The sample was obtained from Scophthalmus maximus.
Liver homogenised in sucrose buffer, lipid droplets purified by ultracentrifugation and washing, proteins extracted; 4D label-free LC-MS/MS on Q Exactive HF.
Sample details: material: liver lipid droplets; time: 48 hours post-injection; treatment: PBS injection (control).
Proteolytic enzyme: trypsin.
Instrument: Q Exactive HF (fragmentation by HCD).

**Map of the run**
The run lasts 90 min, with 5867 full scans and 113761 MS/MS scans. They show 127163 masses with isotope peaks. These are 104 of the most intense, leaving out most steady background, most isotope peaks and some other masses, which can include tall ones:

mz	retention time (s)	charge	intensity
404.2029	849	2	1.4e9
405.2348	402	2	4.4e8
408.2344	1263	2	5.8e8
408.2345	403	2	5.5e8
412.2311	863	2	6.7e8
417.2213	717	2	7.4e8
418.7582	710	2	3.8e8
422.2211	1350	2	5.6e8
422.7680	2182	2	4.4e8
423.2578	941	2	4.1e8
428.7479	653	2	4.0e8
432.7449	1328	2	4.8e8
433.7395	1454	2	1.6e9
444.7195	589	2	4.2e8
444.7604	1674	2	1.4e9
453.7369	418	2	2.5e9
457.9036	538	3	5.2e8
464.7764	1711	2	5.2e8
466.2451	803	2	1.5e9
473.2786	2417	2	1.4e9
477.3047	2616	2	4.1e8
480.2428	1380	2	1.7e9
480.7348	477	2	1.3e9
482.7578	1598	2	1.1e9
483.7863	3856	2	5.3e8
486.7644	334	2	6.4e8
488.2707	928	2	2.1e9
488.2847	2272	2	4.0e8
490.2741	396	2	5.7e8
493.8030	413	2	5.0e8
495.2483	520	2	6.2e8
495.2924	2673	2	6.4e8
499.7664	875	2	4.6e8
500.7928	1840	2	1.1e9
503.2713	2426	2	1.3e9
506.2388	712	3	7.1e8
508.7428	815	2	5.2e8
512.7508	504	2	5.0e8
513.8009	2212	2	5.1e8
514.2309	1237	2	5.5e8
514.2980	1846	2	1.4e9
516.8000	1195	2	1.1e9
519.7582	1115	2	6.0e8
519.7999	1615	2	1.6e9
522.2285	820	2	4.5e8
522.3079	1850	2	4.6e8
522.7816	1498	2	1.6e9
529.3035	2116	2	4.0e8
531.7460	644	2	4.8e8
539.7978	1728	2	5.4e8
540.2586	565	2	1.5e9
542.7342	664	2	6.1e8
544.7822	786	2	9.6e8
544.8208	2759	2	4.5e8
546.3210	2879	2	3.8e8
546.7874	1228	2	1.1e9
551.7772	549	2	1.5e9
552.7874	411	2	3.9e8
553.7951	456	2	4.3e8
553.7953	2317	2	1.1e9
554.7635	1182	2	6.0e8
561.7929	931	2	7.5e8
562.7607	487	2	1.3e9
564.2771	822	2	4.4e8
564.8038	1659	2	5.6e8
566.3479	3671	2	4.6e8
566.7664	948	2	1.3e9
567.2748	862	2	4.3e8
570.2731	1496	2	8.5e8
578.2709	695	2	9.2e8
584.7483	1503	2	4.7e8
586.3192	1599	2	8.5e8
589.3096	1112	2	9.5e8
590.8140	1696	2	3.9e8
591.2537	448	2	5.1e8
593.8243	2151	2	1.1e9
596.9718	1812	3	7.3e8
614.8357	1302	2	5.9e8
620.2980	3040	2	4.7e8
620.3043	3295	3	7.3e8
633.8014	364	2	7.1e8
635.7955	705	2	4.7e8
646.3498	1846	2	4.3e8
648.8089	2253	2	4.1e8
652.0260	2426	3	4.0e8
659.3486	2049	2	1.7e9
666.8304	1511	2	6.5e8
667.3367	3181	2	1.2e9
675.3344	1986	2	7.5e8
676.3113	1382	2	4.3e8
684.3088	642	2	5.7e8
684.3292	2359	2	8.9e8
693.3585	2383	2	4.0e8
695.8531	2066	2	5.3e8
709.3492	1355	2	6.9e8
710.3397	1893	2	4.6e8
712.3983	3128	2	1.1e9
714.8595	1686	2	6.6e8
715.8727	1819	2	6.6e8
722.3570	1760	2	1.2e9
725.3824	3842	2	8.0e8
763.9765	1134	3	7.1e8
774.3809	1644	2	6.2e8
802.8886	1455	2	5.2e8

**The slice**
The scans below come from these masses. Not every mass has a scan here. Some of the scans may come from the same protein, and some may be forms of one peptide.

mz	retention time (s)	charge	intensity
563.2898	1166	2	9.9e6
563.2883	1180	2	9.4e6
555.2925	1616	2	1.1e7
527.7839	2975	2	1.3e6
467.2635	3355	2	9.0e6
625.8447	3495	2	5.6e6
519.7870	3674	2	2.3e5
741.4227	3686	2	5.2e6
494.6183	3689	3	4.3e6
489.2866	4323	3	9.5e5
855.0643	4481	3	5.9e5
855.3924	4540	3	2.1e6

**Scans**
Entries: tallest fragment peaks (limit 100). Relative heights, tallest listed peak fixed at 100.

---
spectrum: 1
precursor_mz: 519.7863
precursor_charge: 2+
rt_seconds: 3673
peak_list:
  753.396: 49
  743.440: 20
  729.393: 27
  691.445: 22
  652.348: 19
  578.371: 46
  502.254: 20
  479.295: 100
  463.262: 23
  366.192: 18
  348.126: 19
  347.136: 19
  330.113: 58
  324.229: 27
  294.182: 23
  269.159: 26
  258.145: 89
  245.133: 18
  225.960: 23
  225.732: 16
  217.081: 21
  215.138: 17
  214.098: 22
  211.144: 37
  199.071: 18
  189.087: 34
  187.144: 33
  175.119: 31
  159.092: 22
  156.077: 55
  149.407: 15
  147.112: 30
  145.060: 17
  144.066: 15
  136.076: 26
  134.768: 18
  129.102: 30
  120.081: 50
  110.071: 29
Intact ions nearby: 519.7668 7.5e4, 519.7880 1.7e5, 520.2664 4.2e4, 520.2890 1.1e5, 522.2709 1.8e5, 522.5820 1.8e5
Ranked matches:
1. DTMIVPLLH (prob. 99%)
Peaks accounted for:
156.077 y1+
269.159 y2+
479.295 y4+
578.371 y5+
691.445 y6+
217.081 b2+
348.126 b3+
199.071 b2-H2O+
330.113 b3-H2O+
189.087 a2+
324.229 int. PLL
110.071 Imm-H

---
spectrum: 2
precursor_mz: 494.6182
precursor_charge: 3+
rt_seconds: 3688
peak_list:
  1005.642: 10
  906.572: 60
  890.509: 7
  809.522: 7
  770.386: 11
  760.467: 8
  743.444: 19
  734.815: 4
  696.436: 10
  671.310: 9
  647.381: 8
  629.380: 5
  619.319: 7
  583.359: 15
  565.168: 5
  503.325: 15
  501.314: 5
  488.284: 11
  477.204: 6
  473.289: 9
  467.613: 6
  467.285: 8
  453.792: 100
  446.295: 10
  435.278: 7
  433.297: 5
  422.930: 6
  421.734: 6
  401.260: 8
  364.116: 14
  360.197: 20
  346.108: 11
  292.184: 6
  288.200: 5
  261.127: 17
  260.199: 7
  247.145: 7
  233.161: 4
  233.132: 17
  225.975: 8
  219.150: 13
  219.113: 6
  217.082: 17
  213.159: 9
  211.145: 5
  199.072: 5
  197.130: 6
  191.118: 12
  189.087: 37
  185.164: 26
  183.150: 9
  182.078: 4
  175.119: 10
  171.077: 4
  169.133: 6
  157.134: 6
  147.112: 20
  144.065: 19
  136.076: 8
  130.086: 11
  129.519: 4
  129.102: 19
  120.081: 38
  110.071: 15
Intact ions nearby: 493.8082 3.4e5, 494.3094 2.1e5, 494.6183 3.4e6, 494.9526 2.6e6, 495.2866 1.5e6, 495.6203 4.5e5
Ranked matches:
1. DTM(+15.99)IVPLLHSVLK (prob. 99%)
Peaks accounted for:
147.112 y1+
260.199 y2+
446.295 y4+
583.359 y5+
292.184 y5++
696.436 y6+
809.522 y7+
906.572 y8+
453.792 y8++
1005.642 y9+
503.325 y9++
217.082 b2+
364.116 b3+
477.204 b4+
129.102 y1-H2O+
130.086 y1-NH3+
199.072 b2-H2O+
346.108 b3-H2O+
189.087 a2+
169.133 int. VP-CO
183.150 int. PL-CO
185.164 int. IV-CO
197.130 int. VP
211.145 int. PL
213.159 int. IV
233.132 int. M(+15.99)I-CO
261.127 int. M(+15.99)I
360.197 int. M(+15.99)IV
647.381 int. PLLHSV
110.071 Imm-H

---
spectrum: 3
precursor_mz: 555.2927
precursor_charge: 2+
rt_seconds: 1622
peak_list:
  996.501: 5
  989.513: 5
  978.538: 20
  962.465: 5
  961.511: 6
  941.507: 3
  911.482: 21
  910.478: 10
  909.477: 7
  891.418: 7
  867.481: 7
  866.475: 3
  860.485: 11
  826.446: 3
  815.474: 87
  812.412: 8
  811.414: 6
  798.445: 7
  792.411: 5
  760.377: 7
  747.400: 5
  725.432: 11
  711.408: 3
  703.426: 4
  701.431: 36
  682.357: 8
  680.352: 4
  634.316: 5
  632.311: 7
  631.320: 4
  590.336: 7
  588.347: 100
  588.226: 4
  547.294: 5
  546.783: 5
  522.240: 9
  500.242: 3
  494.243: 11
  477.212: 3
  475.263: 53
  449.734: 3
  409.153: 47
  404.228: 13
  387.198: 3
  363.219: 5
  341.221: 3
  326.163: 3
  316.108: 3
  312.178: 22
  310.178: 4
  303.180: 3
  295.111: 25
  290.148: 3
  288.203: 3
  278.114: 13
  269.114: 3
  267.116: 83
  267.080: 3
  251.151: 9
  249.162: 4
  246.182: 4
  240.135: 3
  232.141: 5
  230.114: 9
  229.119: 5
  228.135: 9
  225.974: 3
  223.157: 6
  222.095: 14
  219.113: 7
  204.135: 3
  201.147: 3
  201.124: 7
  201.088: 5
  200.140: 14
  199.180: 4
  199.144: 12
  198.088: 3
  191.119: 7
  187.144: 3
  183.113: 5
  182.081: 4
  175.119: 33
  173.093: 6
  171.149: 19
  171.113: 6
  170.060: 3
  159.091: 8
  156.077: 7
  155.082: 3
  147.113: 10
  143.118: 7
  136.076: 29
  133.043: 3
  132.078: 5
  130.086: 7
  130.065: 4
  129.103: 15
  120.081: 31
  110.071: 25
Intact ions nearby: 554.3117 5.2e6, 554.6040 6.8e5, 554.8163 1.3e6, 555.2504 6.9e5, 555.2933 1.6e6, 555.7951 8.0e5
Ranked matches:
1. MYNIIATQR (prob. 99%)
Peaks accounted for:
175.119 y1+
303.180 y2+
404.228 y3+
475.263 y4+
588.347 y5+
701.431 y6+
815.474 y7+
978.538 y8+
295.111 b2+
409.153 b3+
522.240 b4+
387.198 y3-NH3+
798.445 y7-NH3+
961.511 y8-NH3+
267.116 a2+
494.243 a4+
546.783 precursor-NH3++
155.082 int. AT-H2O
173.093 int. AT
200.140 int. NI-CO
228.135 int. NI
230.114 int. TQ
278.114 int. YN
341.221 int. NII
136.076 Imm-Y

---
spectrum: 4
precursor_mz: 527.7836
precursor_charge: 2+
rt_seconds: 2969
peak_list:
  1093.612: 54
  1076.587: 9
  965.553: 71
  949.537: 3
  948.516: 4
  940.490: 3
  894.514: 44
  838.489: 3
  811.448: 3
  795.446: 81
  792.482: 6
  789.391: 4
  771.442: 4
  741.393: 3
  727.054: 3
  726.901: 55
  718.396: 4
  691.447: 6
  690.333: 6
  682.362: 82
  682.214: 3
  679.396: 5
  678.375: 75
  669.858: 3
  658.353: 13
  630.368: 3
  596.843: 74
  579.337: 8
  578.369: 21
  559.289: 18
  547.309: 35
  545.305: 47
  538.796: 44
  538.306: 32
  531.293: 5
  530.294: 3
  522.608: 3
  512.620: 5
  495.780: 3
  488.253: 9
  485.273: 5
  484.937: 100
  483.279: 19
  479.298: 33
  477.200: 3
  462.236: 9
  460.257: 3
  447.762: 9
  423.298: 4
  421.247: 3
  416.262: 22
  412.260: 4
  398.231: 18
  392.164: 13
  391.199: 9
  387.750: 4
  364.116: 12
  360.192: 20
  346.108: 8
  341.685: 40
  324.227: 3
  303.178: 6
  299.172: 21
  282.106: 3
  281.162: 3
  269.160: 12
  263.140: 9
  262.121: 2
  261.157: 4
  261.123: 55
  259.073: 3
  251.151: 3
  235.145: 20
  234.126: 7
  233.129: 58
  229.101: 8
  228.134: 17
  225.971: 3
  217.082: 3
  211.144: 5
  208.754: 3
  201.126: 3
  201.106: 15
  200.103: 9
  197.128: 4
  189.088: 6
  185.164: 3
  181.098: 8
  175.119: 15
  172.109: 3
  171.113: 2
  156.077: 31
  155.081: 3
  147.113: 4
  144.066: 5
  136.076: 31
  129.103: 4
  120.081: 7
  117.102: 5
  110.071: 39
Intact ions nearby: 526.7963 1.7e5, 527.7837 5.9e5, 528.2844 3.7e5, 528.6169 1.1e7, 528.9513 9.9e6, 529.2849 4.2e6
Compared with scan 1, the neutral mass is about 15.99 Da heavier. Shared peaks include scan 1's b2+, y1+, y2+, y4+, y5+ and y6+. Shifted by that mass: that scan's b3+ to 364.116.
Ranked matches:
1. DTM(+15.99)IVPLLH (prob. 75%)
2. something else (prob. 25%)
Peaks accounted for:
156.077 y1+
269.160 y2+
479.298 y4+
578.369 y5+
691.447 y6+
838.489 y7+
217.082 b2+
364.116 b3+
477.200 b4+
251.151 y2-H2O+
346.108 b3-H2O+
189.088 a2+
110.071 Imm-H

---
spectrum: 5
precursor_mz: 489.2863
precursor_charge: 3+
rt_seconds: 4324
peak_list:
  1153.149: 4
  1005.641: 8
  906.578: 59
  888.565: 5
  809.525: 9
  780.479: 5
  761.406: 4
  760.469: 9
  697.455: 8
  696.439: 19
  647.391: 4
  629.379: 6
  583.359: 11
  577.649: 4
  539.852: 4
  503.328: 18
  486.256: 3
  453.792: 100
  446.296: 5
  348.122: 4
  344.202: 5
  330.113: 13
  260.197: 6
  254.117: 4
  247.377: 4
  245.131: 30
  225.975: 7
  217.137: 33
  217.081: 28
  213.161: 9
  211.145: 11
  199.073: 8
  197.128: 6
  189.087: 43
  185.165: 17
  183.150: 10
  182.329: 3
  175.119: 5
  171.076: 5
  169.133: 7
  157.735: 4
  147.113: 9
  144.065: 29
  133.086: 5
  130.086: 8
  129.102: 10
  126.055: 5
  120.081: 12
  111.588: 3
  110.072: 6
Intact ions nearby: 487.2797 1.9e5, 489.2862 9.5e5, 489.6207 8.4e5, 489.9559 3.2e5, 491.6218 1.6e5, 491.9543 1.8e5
Compared with scan 2, this peptide measures about 16.00 Da lighter. The peaks in common include scan 2's y4+, y5+, y6+, y7+, y8+, y8++, y9+ and y9++. Shifted by that mass: scan 2's b3+ to 348.122.
Ranked matches:
1. DTMIVPLLHSVLK (prob. 99%)
Peaks accounted for:
147.113 y1+
260.197 y2+
446.296 y4+
583.359 y5+
696.439 y6+
809.525 y7+
906.578 y8+
453.792 y8++
1005.641 y9+
503.328 y9++
217.081 b2+
348.122 b3+
129.102 y1-H2O+
130.086 y1-NH3+
888.565 y8-H2O+
199.073 b2-H2O+
330.113 b3-H2O+
189.087 a2+
169.133 int. VP-CO
183.150 int. PL-CO
185.165 int. IV-CO
197.128 int. VP
211.145 int. PL
213.161 int. IV
217.137 int. MI-CO
245.131 int. MI
344.202 int. MIV
647.391 int. PLLHSV
110.072 Imm-H

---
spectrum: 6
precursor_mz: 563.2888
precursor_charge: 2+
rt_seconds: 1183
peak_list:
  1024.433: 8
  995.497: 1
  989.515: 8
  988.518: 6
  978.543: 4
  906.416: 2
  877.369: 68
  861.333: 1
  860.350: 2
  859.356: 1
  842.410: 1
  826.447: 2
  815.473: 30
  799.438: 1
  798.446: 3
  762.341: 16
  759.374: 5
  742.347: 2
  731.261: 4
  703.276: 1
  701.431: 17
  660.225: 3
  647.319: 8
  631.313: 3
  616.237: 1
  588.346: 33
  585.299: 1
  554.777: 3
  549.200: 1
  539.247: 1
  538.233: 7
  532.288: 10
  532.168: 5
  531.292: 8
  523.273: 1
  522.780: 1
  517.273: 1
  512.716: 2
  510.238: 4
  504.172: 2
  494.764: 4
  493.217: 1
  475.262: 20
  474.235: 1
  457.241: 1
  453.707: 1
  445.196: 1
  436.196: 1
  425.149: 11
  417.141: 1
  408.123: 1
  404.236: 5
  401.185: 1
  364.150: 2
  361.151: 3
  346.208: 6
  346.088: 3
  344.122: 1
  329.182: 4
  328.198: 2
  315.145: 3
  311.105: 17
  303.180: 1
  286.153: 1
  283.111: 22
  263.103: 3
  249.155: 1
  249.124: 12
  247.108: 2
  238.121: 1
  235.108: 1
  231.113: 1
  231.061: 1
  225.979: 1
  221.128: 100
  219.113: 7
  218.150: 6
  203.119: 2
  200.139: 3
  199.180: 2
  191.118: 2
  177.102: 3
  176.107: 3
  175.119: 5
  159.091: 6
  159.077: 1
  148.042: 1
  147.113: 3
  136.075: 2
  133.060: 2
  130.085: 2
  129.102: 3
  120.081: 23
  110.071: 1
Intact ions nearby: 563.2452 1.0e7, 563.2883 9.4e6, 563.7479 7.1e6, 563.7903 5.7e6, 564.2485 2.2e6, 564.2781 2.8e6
Relative to scan 3, the neutral mass is about 15.99 Da heavier. Recurring here: that scan's y1+, y2+, y4+, y5+, y6+, y7+ and y8+. Moved by the same mass: scan 3's b2+ to 311.105, b3+ to 425.149, b4+ to 538.233.
Ranked matches:
1. M(+15.99)YNIIATQR (prob. 99%)
Peaks accounted for:
175.119 y1+
303.180 y2+
475.262 y4+
588.346 y5+
701.431 y6+
815.473 y7+
978.543 y8+
311.105 b2+
425.149 b3+
538.233 b4+
286.153 y2-NH3+
798.446 y7-NH3+
247.108 b2-CH4SO+
361.151 b3-CH4SO+
408.123 b3-NH3+
474.235 b4-CH4SO+
283.111 a2+
510.238 a4+
531.292 precursor-CH4SO++
554.777 precursor-NH3++
136.075 Imm-Y
Likely interfering peptide: TFDDDWQAK (2+), giving y1+ 147.113, y2+ 218.150, b2+ 249.124, y3+ 346.208, b3+ 364.150, y4+ 532.288, y5+ 647.319, y6+ 762.341, y7+ 877.369, y8+ 1024.433

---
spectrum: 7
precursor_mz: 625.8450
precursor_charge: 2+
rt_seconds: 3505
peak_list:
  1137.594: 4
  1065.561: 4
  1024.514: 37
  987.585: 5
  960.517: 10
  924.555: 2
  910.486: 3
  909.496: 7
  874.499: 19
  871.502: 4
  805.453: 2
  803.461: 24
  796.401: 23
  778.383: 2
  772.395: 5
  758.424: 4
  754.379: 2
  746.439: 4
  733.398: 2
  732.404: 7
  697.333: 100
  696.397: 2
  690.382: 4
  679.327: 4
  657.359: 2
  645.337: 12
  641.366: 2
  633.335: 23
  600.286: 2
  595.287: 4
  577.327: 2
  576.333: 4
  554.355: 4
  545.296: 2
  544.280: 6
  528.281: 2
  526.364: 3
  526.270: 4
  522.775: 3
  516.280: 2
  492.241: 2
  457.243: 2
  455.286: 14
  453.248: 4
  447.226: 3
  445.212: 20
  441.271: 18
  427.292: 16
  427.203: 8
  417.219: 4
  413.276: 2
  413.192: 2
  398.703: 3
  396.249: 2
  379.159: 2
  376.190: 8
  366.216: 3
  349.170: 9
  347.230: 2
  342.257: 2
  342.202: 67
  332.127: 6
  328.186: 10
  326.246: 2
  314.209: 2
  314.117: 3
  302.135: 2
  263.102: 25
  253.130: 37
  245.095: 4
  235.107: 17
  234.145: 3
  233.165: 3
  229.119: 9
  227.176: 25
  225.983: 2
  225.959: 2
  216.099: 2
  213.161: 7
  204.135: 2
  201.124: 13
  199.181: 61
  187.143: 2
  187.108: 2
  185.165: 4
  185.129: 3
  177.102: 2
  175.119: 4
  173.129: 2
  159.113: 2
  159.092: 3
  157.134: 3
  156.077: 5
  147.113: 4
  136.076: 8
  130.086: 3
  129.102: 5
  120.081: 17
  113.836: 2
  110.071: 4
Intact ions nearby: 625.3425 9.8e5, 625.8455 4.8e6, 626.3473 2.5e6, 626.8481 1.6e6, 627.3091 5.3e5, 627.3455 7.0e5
Ranked matches:
1. LLDIVPM(+15.99)SLPH (prob. 98%)
Peaks accounted for:
156.077 y1+
253.130 y2+
366.216 y3+
453.248 y4+
600.286 y5+
697.333 y6+
349.170 y6++
796.401 y7+
398.703 y7++
1024.514 y9+
1137.594 y10+
227.176 b2+
342.202 b3+
455.286 b4+
554.355 b5+
633.335 y6-CH4SO+
679.327 y6-H2O+
732.404 y7-CH4SO+
960.517 y9-CH4SO+
199.181 a2+
314.209 a3+
427.292 a4+
173.129 int. SL-CO
185.165 int. IV-CO
201.124 int. SL
213.161 int. IV
229.119 int. LD
245.095 int. PM(+15.99)
314.117 int. PM(+15.99)S-H2O
328.186 int. DIV
332.127 int. PM(+15.99)S
441.271 int. LDIV
445.212 int. PM(+15.99)SL
110.071 Imm-H

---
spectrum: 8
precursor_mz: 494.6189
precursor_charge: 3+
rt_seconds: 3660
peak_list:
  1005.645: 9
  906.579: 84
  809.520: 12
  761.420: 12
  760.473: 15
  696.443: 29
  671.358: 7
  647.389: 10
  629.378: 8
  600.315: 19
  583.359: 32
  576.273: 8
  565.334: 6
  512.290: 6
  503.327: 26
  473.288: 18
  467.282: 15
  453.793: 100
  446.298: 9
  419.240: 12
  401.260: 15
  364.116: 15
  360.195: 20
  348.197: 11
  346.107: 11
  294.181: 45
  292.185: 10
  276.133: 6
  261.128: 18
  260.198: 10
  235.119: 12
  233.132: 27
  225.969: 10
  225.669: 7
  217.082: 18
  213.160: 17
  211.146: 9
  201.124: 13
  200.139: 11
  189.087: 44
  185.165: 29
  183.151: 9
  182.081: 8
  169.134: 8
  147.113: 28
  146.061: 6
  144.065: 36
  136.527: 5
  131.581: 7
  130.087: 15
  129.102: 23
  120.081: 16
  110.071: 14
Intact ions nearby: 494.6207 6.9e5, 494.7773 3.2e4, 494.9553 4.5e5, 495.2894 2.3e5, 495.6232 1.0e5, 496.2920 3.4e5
Same precursor as scan 2 and at about the same time. The peaks in common include that scan's y5+, y5++, y6+, y7+, y8+, y8++, y9+ and y9++.
Ranked matches:
1. DTM(+15.99)IVPLLHSVLK (prob. 99%)
Peaks accounted for:
147.113 y1+
260.198 y2+
446.298 y4+
583.359 y5+
292.185 y5++
696.443 y6+
809.520 y7+
906.579 y8+
453.793 y8++
1005.645 y9+
503.327 y9++
217.082 b2+
364.116 b3+
576.273 b5+
129.102 y1-H2O+
130.087 y1-NH3+
346.107 b3-H2O+
189.087 a2+
473.288 precursor-CH4SO+++
183.151 int. PL-CO
185.165 int. IV-CO
211.146 int. PL
213.160 int. IV
233.132 int. M(+15.99)I-CO
261.128 int. M(+15.99)I
360.195 int. M(+15.99)IV
647.389 int. PLLHSV
110.071 Imm-H

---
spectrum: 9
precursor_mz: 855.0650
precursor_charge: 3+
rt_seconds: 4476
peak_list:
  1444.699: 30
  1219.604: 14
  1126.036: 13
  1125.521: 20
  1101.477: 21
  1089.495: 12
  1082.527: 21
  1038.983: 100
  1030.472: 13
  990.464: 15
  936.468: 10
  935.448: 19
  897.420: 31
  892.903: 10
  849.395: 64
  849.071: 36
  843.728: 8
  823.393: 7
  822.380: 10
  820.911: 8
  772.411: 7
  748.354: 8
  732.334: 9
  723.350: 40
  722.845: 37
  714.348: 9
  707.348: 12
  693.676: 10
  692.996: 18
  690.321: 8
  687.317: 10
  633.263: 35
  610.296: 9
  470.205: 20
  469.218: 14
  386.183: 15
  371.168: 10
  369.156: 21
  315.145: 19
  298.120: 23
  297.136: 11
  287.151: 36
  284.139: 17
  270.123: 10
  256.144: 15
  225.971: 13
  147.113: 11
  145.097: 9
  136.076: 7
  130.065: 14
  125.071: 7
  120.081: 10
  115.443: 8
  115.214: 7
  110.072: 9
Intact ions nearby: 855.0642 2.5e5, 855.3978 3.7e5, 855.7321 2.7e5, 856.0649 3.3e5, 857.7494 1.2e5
Ranked matches:
1. QWATPWSFDPQHFLDQNGNFK (prob. 99%)
Peaks accounted for:
147.113 y1+
707.348 y6+
822.380 y7+
935.448 y8+
1082.527 y9+
610.296 y10++
1444.699 y12+
722.845 y12++
897.420 y15++
990.464 y16++
1038.983 y17++
1089.495 y18++
315.145 b2+
386.183 b3+
690.321 y6-NH3+
1030.472 y17-NH3++
297.136 b2-H2O+
298.120 b2-NH3+
369.156 b3-NH3+
469.218 b4-H2O+
470.205 b4-NH3+
1101.477 b9-H2O+
732.334 b12-H2O++
287.151 a2+
849.071 precursor-H2O+++
849.395 precursor-NH3+++
256.144 int. PW-CO
284.139 int. PW
633.263 int. PWSFD
110.072 Imm-H
120.081 Imm-F
723.350 y12++ iso1

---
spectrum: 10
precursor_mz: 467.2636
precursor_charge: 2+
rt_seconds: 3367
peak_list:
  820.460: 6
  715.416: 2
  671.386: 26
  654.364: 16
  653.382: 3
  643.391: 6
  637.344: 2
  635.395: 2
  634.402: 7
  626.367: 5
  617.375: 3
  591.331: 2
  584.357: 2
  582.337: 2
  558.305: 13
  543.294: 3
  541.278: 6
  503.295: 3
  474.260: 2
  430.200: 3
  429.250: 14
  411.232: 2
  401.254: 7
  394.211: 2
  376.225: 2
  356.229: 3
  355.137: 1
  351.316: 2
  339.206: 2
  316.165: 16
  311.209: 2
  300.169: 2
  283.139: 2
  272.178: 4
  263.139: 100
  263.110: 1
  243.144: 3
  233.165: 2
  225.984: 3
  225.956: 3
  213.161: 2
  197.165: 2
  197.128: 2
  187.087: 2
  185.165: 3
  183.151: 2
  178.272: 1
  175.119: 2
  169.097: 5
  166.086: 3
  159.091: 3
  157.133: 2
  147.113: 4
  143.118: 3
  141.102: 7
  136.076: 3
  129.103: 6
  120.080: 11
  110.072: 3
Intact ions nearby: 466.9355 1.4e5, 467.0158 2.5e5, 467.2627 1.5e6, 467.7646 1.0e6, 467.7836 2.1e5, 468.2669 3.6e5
Ranked matches:
1. KNPAFLPF (prob. 95%)
Peaks accounted for:
166.086 y1+
263.139 y2+
376.225 y3+
243.144 b2+
411.232 b4+
558.305 b5+
671.386 b6+
394.211 b4-NH3+
541.278 b5-NH3+
653.382 b6-H2O+
654.364 b6-NH3+
643.391 a6+
141.102 int. PA-CO
169.097 int. PA
283.139 int. NPA
316.165 int. PAF
429.250 int. PAFL
120.080 Imm-F

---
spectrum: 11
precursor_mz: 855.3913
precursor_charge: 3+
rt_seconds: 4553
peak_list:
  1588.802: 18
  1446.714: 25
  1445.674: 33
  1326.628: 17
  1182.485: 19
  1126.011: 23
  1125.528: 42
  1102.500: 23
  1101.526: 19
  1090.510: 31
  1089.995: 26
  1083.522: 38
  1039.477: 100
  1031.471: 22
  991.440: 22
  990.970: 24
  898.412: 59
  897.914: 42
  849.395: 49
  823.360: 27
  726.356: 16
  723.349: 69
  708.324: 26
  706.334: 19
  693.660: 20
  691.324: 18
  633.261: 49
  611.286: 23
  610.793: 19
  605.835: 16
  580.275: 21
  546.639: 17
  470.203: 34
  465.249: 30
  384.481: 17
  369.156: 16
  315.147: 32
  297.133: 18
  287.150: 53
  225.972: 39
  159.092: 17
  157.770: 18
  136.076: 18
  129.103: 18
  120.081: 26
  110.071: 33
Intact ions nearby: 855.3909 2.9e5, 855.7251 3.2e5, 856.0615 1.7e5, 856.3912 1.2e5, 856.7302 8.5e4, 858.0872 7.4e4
Against scan 9, this peptide measures about 0.98 Da heavier. Shared peaks include scan 9's b2+. Moved by the same mass, divided by the ion's charge: that scan's y6+ to 708.324, y7+ to 823.360, y9+ to 1083.522, y10++ to 610.793, y12+ to 1445.674.
Ranked matches:
1. QWATPWSFDPQHFLDQN(+0.98)GNFK (prob. 98%)
Peaks accounted for:
465.249 y4+
580.275 y5+
708.324 y6+
823.360 y7+
1083.522 y9+
610.793 y10++
1445.674 y12+
723.349 y12++
897.914 y15++
1039.477 y17++
1089.995 y18++
1125.528 y19++
315.147 b2+
129.103 y1-H2O+
297.133 b2-H2O+
369.156 b3-NH3+
470.203 b4-NH3+
287.150 a2+
849.395 precursor-H2O+++
110.071 Imm-H
120.081 Imm-F
159.092 Imm-W
898.412 y15++ iso1

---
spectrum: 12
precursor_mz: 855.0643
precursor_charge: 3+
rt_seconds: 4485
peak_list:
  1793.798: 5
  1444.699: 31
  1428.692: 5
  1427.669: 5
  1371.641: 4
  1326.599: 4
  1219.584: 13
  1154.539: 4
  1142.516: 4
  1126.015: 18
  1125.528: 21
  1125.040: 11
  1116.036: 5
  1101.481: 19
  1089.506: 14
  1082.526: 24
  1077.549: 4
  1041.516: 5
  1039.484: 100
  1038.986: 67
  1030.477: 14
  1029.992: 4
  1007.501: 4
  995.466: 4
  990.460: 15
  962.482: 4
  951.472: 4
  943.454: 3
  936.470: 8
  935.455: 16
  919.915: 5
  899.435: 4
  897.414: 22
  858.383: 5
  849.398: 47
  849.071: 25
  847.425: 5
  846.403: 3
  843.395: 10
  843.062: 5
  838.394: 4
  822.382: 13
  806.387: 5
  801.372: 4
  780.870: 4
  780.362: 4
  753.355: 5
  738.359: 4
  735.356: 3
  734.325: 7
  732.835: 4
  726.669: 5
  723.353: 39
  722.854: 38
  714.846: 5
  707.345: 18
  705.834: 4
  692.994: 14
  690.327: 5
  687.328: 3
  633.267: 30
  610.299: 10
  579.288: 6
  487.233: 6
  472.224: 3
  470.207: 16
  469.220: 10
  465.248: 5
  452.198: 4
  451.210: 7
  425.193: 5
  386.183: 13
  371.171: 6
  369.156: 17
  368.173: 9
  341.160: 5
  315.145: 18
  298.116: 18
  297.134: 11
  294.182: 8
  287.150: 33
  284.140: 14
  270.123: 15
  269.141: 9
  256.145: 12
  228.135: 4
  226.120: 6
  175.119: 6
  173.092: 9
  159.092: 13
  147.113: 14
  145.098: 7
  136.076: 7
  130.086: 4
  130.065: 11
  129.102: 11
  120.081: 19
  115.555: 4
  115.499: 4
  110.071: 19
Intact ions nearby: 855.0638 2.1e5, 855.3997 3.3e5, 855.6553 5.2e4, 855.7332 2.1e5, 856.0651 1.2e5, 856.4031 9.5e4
The same precursor as scan 9 and at about the same time. The peaks in common include that scan's y9+, y10++, y12+, y12++, y15++, y16++, y17++ and y18++.
Ranked matches:
1. QWATPWSFDPQHFLDQNGNFK (prob. 99%)
Peaks accounted for:
147.113 y1+
294.182 y2+
465.248 y4+
579.288 y5+
707.345 y6+
822.382 y7+
935.455 y8+
1082.526 y9+
1219.584 y10+
610.299 y10++
1444.699 y12+
722.854 y12++
780.362 y13++
1793.798 y15+
897.414 y15++
990.460 y16++
1038.986 y17++
1089.506 y18++
726.669 y18+++
1125.040 y19++
315.145 b2+
386.183 b3+
487.233 b4+
129.102 y1-H2O+
130.086 y1-NH3+
690.327 y6-NH3+
1427.669 y12-NH3+
1029.992 y17-H2O++
1030.477 y17-NH3++
1116.036 y19-H2O++
297.134 b2-H2O+
298.116 b2-NH3+
368.173 b3-H2O+
369.156 b3-NH3+
469.220 b4-H2O+
470.207 b4-NH3+
1101.481 b9-H2O+
1326.599 b11-H2O+
919.915 b15-H2O++
287.150 a2+
849.071 precursor-H2O+++
849.398 precursor-NH3+++
145.098 int. AT-CO
173.092 int. AT
226.120 int. PQ
256.145 int. PW-CO
284.140 int. PW
371.171 int. PWS
633.267 int. PWSFD
738.359 int. PQHFLD
110.071 Imm-H
120.081 Imm-F
159.092 Imm-W
723.353 y12++ iso1
1039.484 y17++ iso1

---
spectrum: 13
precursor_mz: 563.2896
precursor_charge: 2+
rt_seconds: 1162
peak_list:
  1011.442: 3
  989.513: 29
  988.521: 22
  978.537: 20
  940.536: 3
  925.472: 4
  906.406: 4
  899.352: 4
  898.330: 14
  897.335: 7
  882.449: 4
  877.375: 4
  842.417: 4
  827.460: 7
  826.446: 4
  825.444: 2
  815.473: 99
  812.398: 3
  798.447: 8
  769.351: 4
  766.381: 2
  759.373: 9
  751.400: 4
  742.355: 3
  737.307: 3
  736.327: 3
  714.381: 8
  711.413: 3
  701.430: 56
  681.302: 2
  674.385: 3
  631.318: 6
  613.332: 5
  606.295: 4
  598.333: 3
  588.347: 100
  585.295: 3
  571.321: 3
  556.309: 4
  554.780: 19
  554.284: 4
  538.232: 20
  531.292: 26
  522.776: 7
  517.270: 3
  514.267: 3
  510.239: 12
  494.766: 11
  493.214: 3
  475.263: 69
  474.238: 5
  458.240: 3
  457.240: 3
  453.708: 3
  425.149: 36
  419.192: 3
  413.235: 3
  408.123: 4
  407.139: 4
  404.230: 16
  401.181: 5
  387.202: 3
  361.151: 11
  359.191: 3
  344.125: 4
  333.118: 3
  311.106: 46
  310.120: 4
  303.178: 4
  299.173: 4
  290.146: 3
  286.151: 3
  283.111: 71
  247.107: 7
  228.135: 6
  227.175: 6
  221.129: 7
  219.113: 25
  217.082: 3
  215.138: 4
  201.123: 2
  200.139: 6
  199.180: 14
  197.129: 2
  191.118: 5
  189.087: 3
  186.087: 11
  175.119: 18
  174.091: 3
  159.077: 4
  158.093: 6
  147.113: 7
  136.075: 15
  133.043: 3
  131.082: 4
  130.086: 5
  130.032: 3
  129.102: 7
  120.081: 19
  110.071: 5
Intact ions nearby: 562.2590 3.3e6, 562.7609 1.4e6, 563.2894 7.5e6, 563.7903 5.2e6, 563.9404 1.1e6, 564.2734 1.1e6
Same precursor as scan 6 and at about the same time. Recurring here: scan 6's b4+, y1+, y2+, y4+, y5+, y6+, y7+ and y8+.
Ranked matches:
1. M(+15.99)YNIIATQR (prob. 99%)
Peaks accounted for:
175.119 y1+
303.178 y2+
475.263 y4+
588.347 y5+
701.430 y6+
815.473 y7+
978.537 y8+
311.106 b2+
425.149 b3+
538.232 b4+
158.093 y1-NH3+
286.151 y2-NH3+
387.202 y3-NH3+
458.240 y4-NH3+
571.321 y5-NH3+
798.447 y7-NH3+
247.107 b2-CH4SO+
361.151 b3-CH4SO+
407.139 b3-H2O+
408.123 b3-NH3+
474.238 b4-CH4SO+
283.111 a2+
510.239 a4+
531.292 precursor-CH4SO++
554.284 precursor-H2O++
554.780 precursor-NH3++
199.180 int. II-CO
200.139 int. NI-CO
227.175 int. II
228.135 int. NI
136.075 Imm-Y

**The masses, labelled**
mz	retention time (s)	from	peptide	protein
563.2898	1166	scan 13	M(+15.99)YNIIATQR	Cytochrome P450 2G1-like (A0A6A4SG90)
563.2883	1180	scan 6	M(+15.99)YNIIATQR	Cytochrome P450 2G1-like (A0A6A4SG90)
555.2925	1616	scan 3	MYNIIATQR	Cytochrome P450 2G1-like (A0A6A4SG90)
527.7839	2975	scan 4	DTM(+15.99)IVPLLH (uncertain)	Cytochrome P450 2G1-like (A0A6A4SG90), if the peptide is right
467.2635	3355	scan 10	KNPAFLPF	Cytochrome P450 2G1-like (A0A6A4SG90)
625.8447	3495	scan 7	LLDIVPM(+15.99)SLPH	Cytochrome P450 2G1-like (A0A6A4SG90)
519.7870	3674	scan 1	DTMIVPLLH	Cytochrome P450 2G1-like (A0A6A4SG90)
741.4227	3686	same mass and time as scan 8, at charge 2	DTM(+15.99)IVPLLHSVLK	Cytochrome P450 2G1-like (A0A6A4SG90)
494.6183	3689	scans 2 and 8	DTM(+15.99)IVPLLHSVLK	Cytochrome P450 2G1-like (A0A6A4SG90)
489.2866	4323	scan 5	DTMIVPLLHSVLK	Cytochrome P450 2G1-like (A0A6A4SG90)
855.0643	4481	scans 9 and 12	QWATPWSFDPQHFLDQNGNFK	Cytochrome P450 2G1-like (A0A6A4SG90)
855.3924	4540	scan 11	QWATPWSFDPQHFLDQN(+0.98)GNFK	Cytochrome P450 2G1-like (A0A6A4SG90)

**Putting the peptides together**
- Scans 1, 2, 3, 5, 6, 7, 8, 9, 10, 11, 12 and 13: 6 peptides of Cytochrome P450 2G1-like (F2P81_016912, A0A6A4SG90). These scans cover residues 358-368, 384-396, 400-428 and 482-490 of its 491 residues. Scan 4 may belong here too.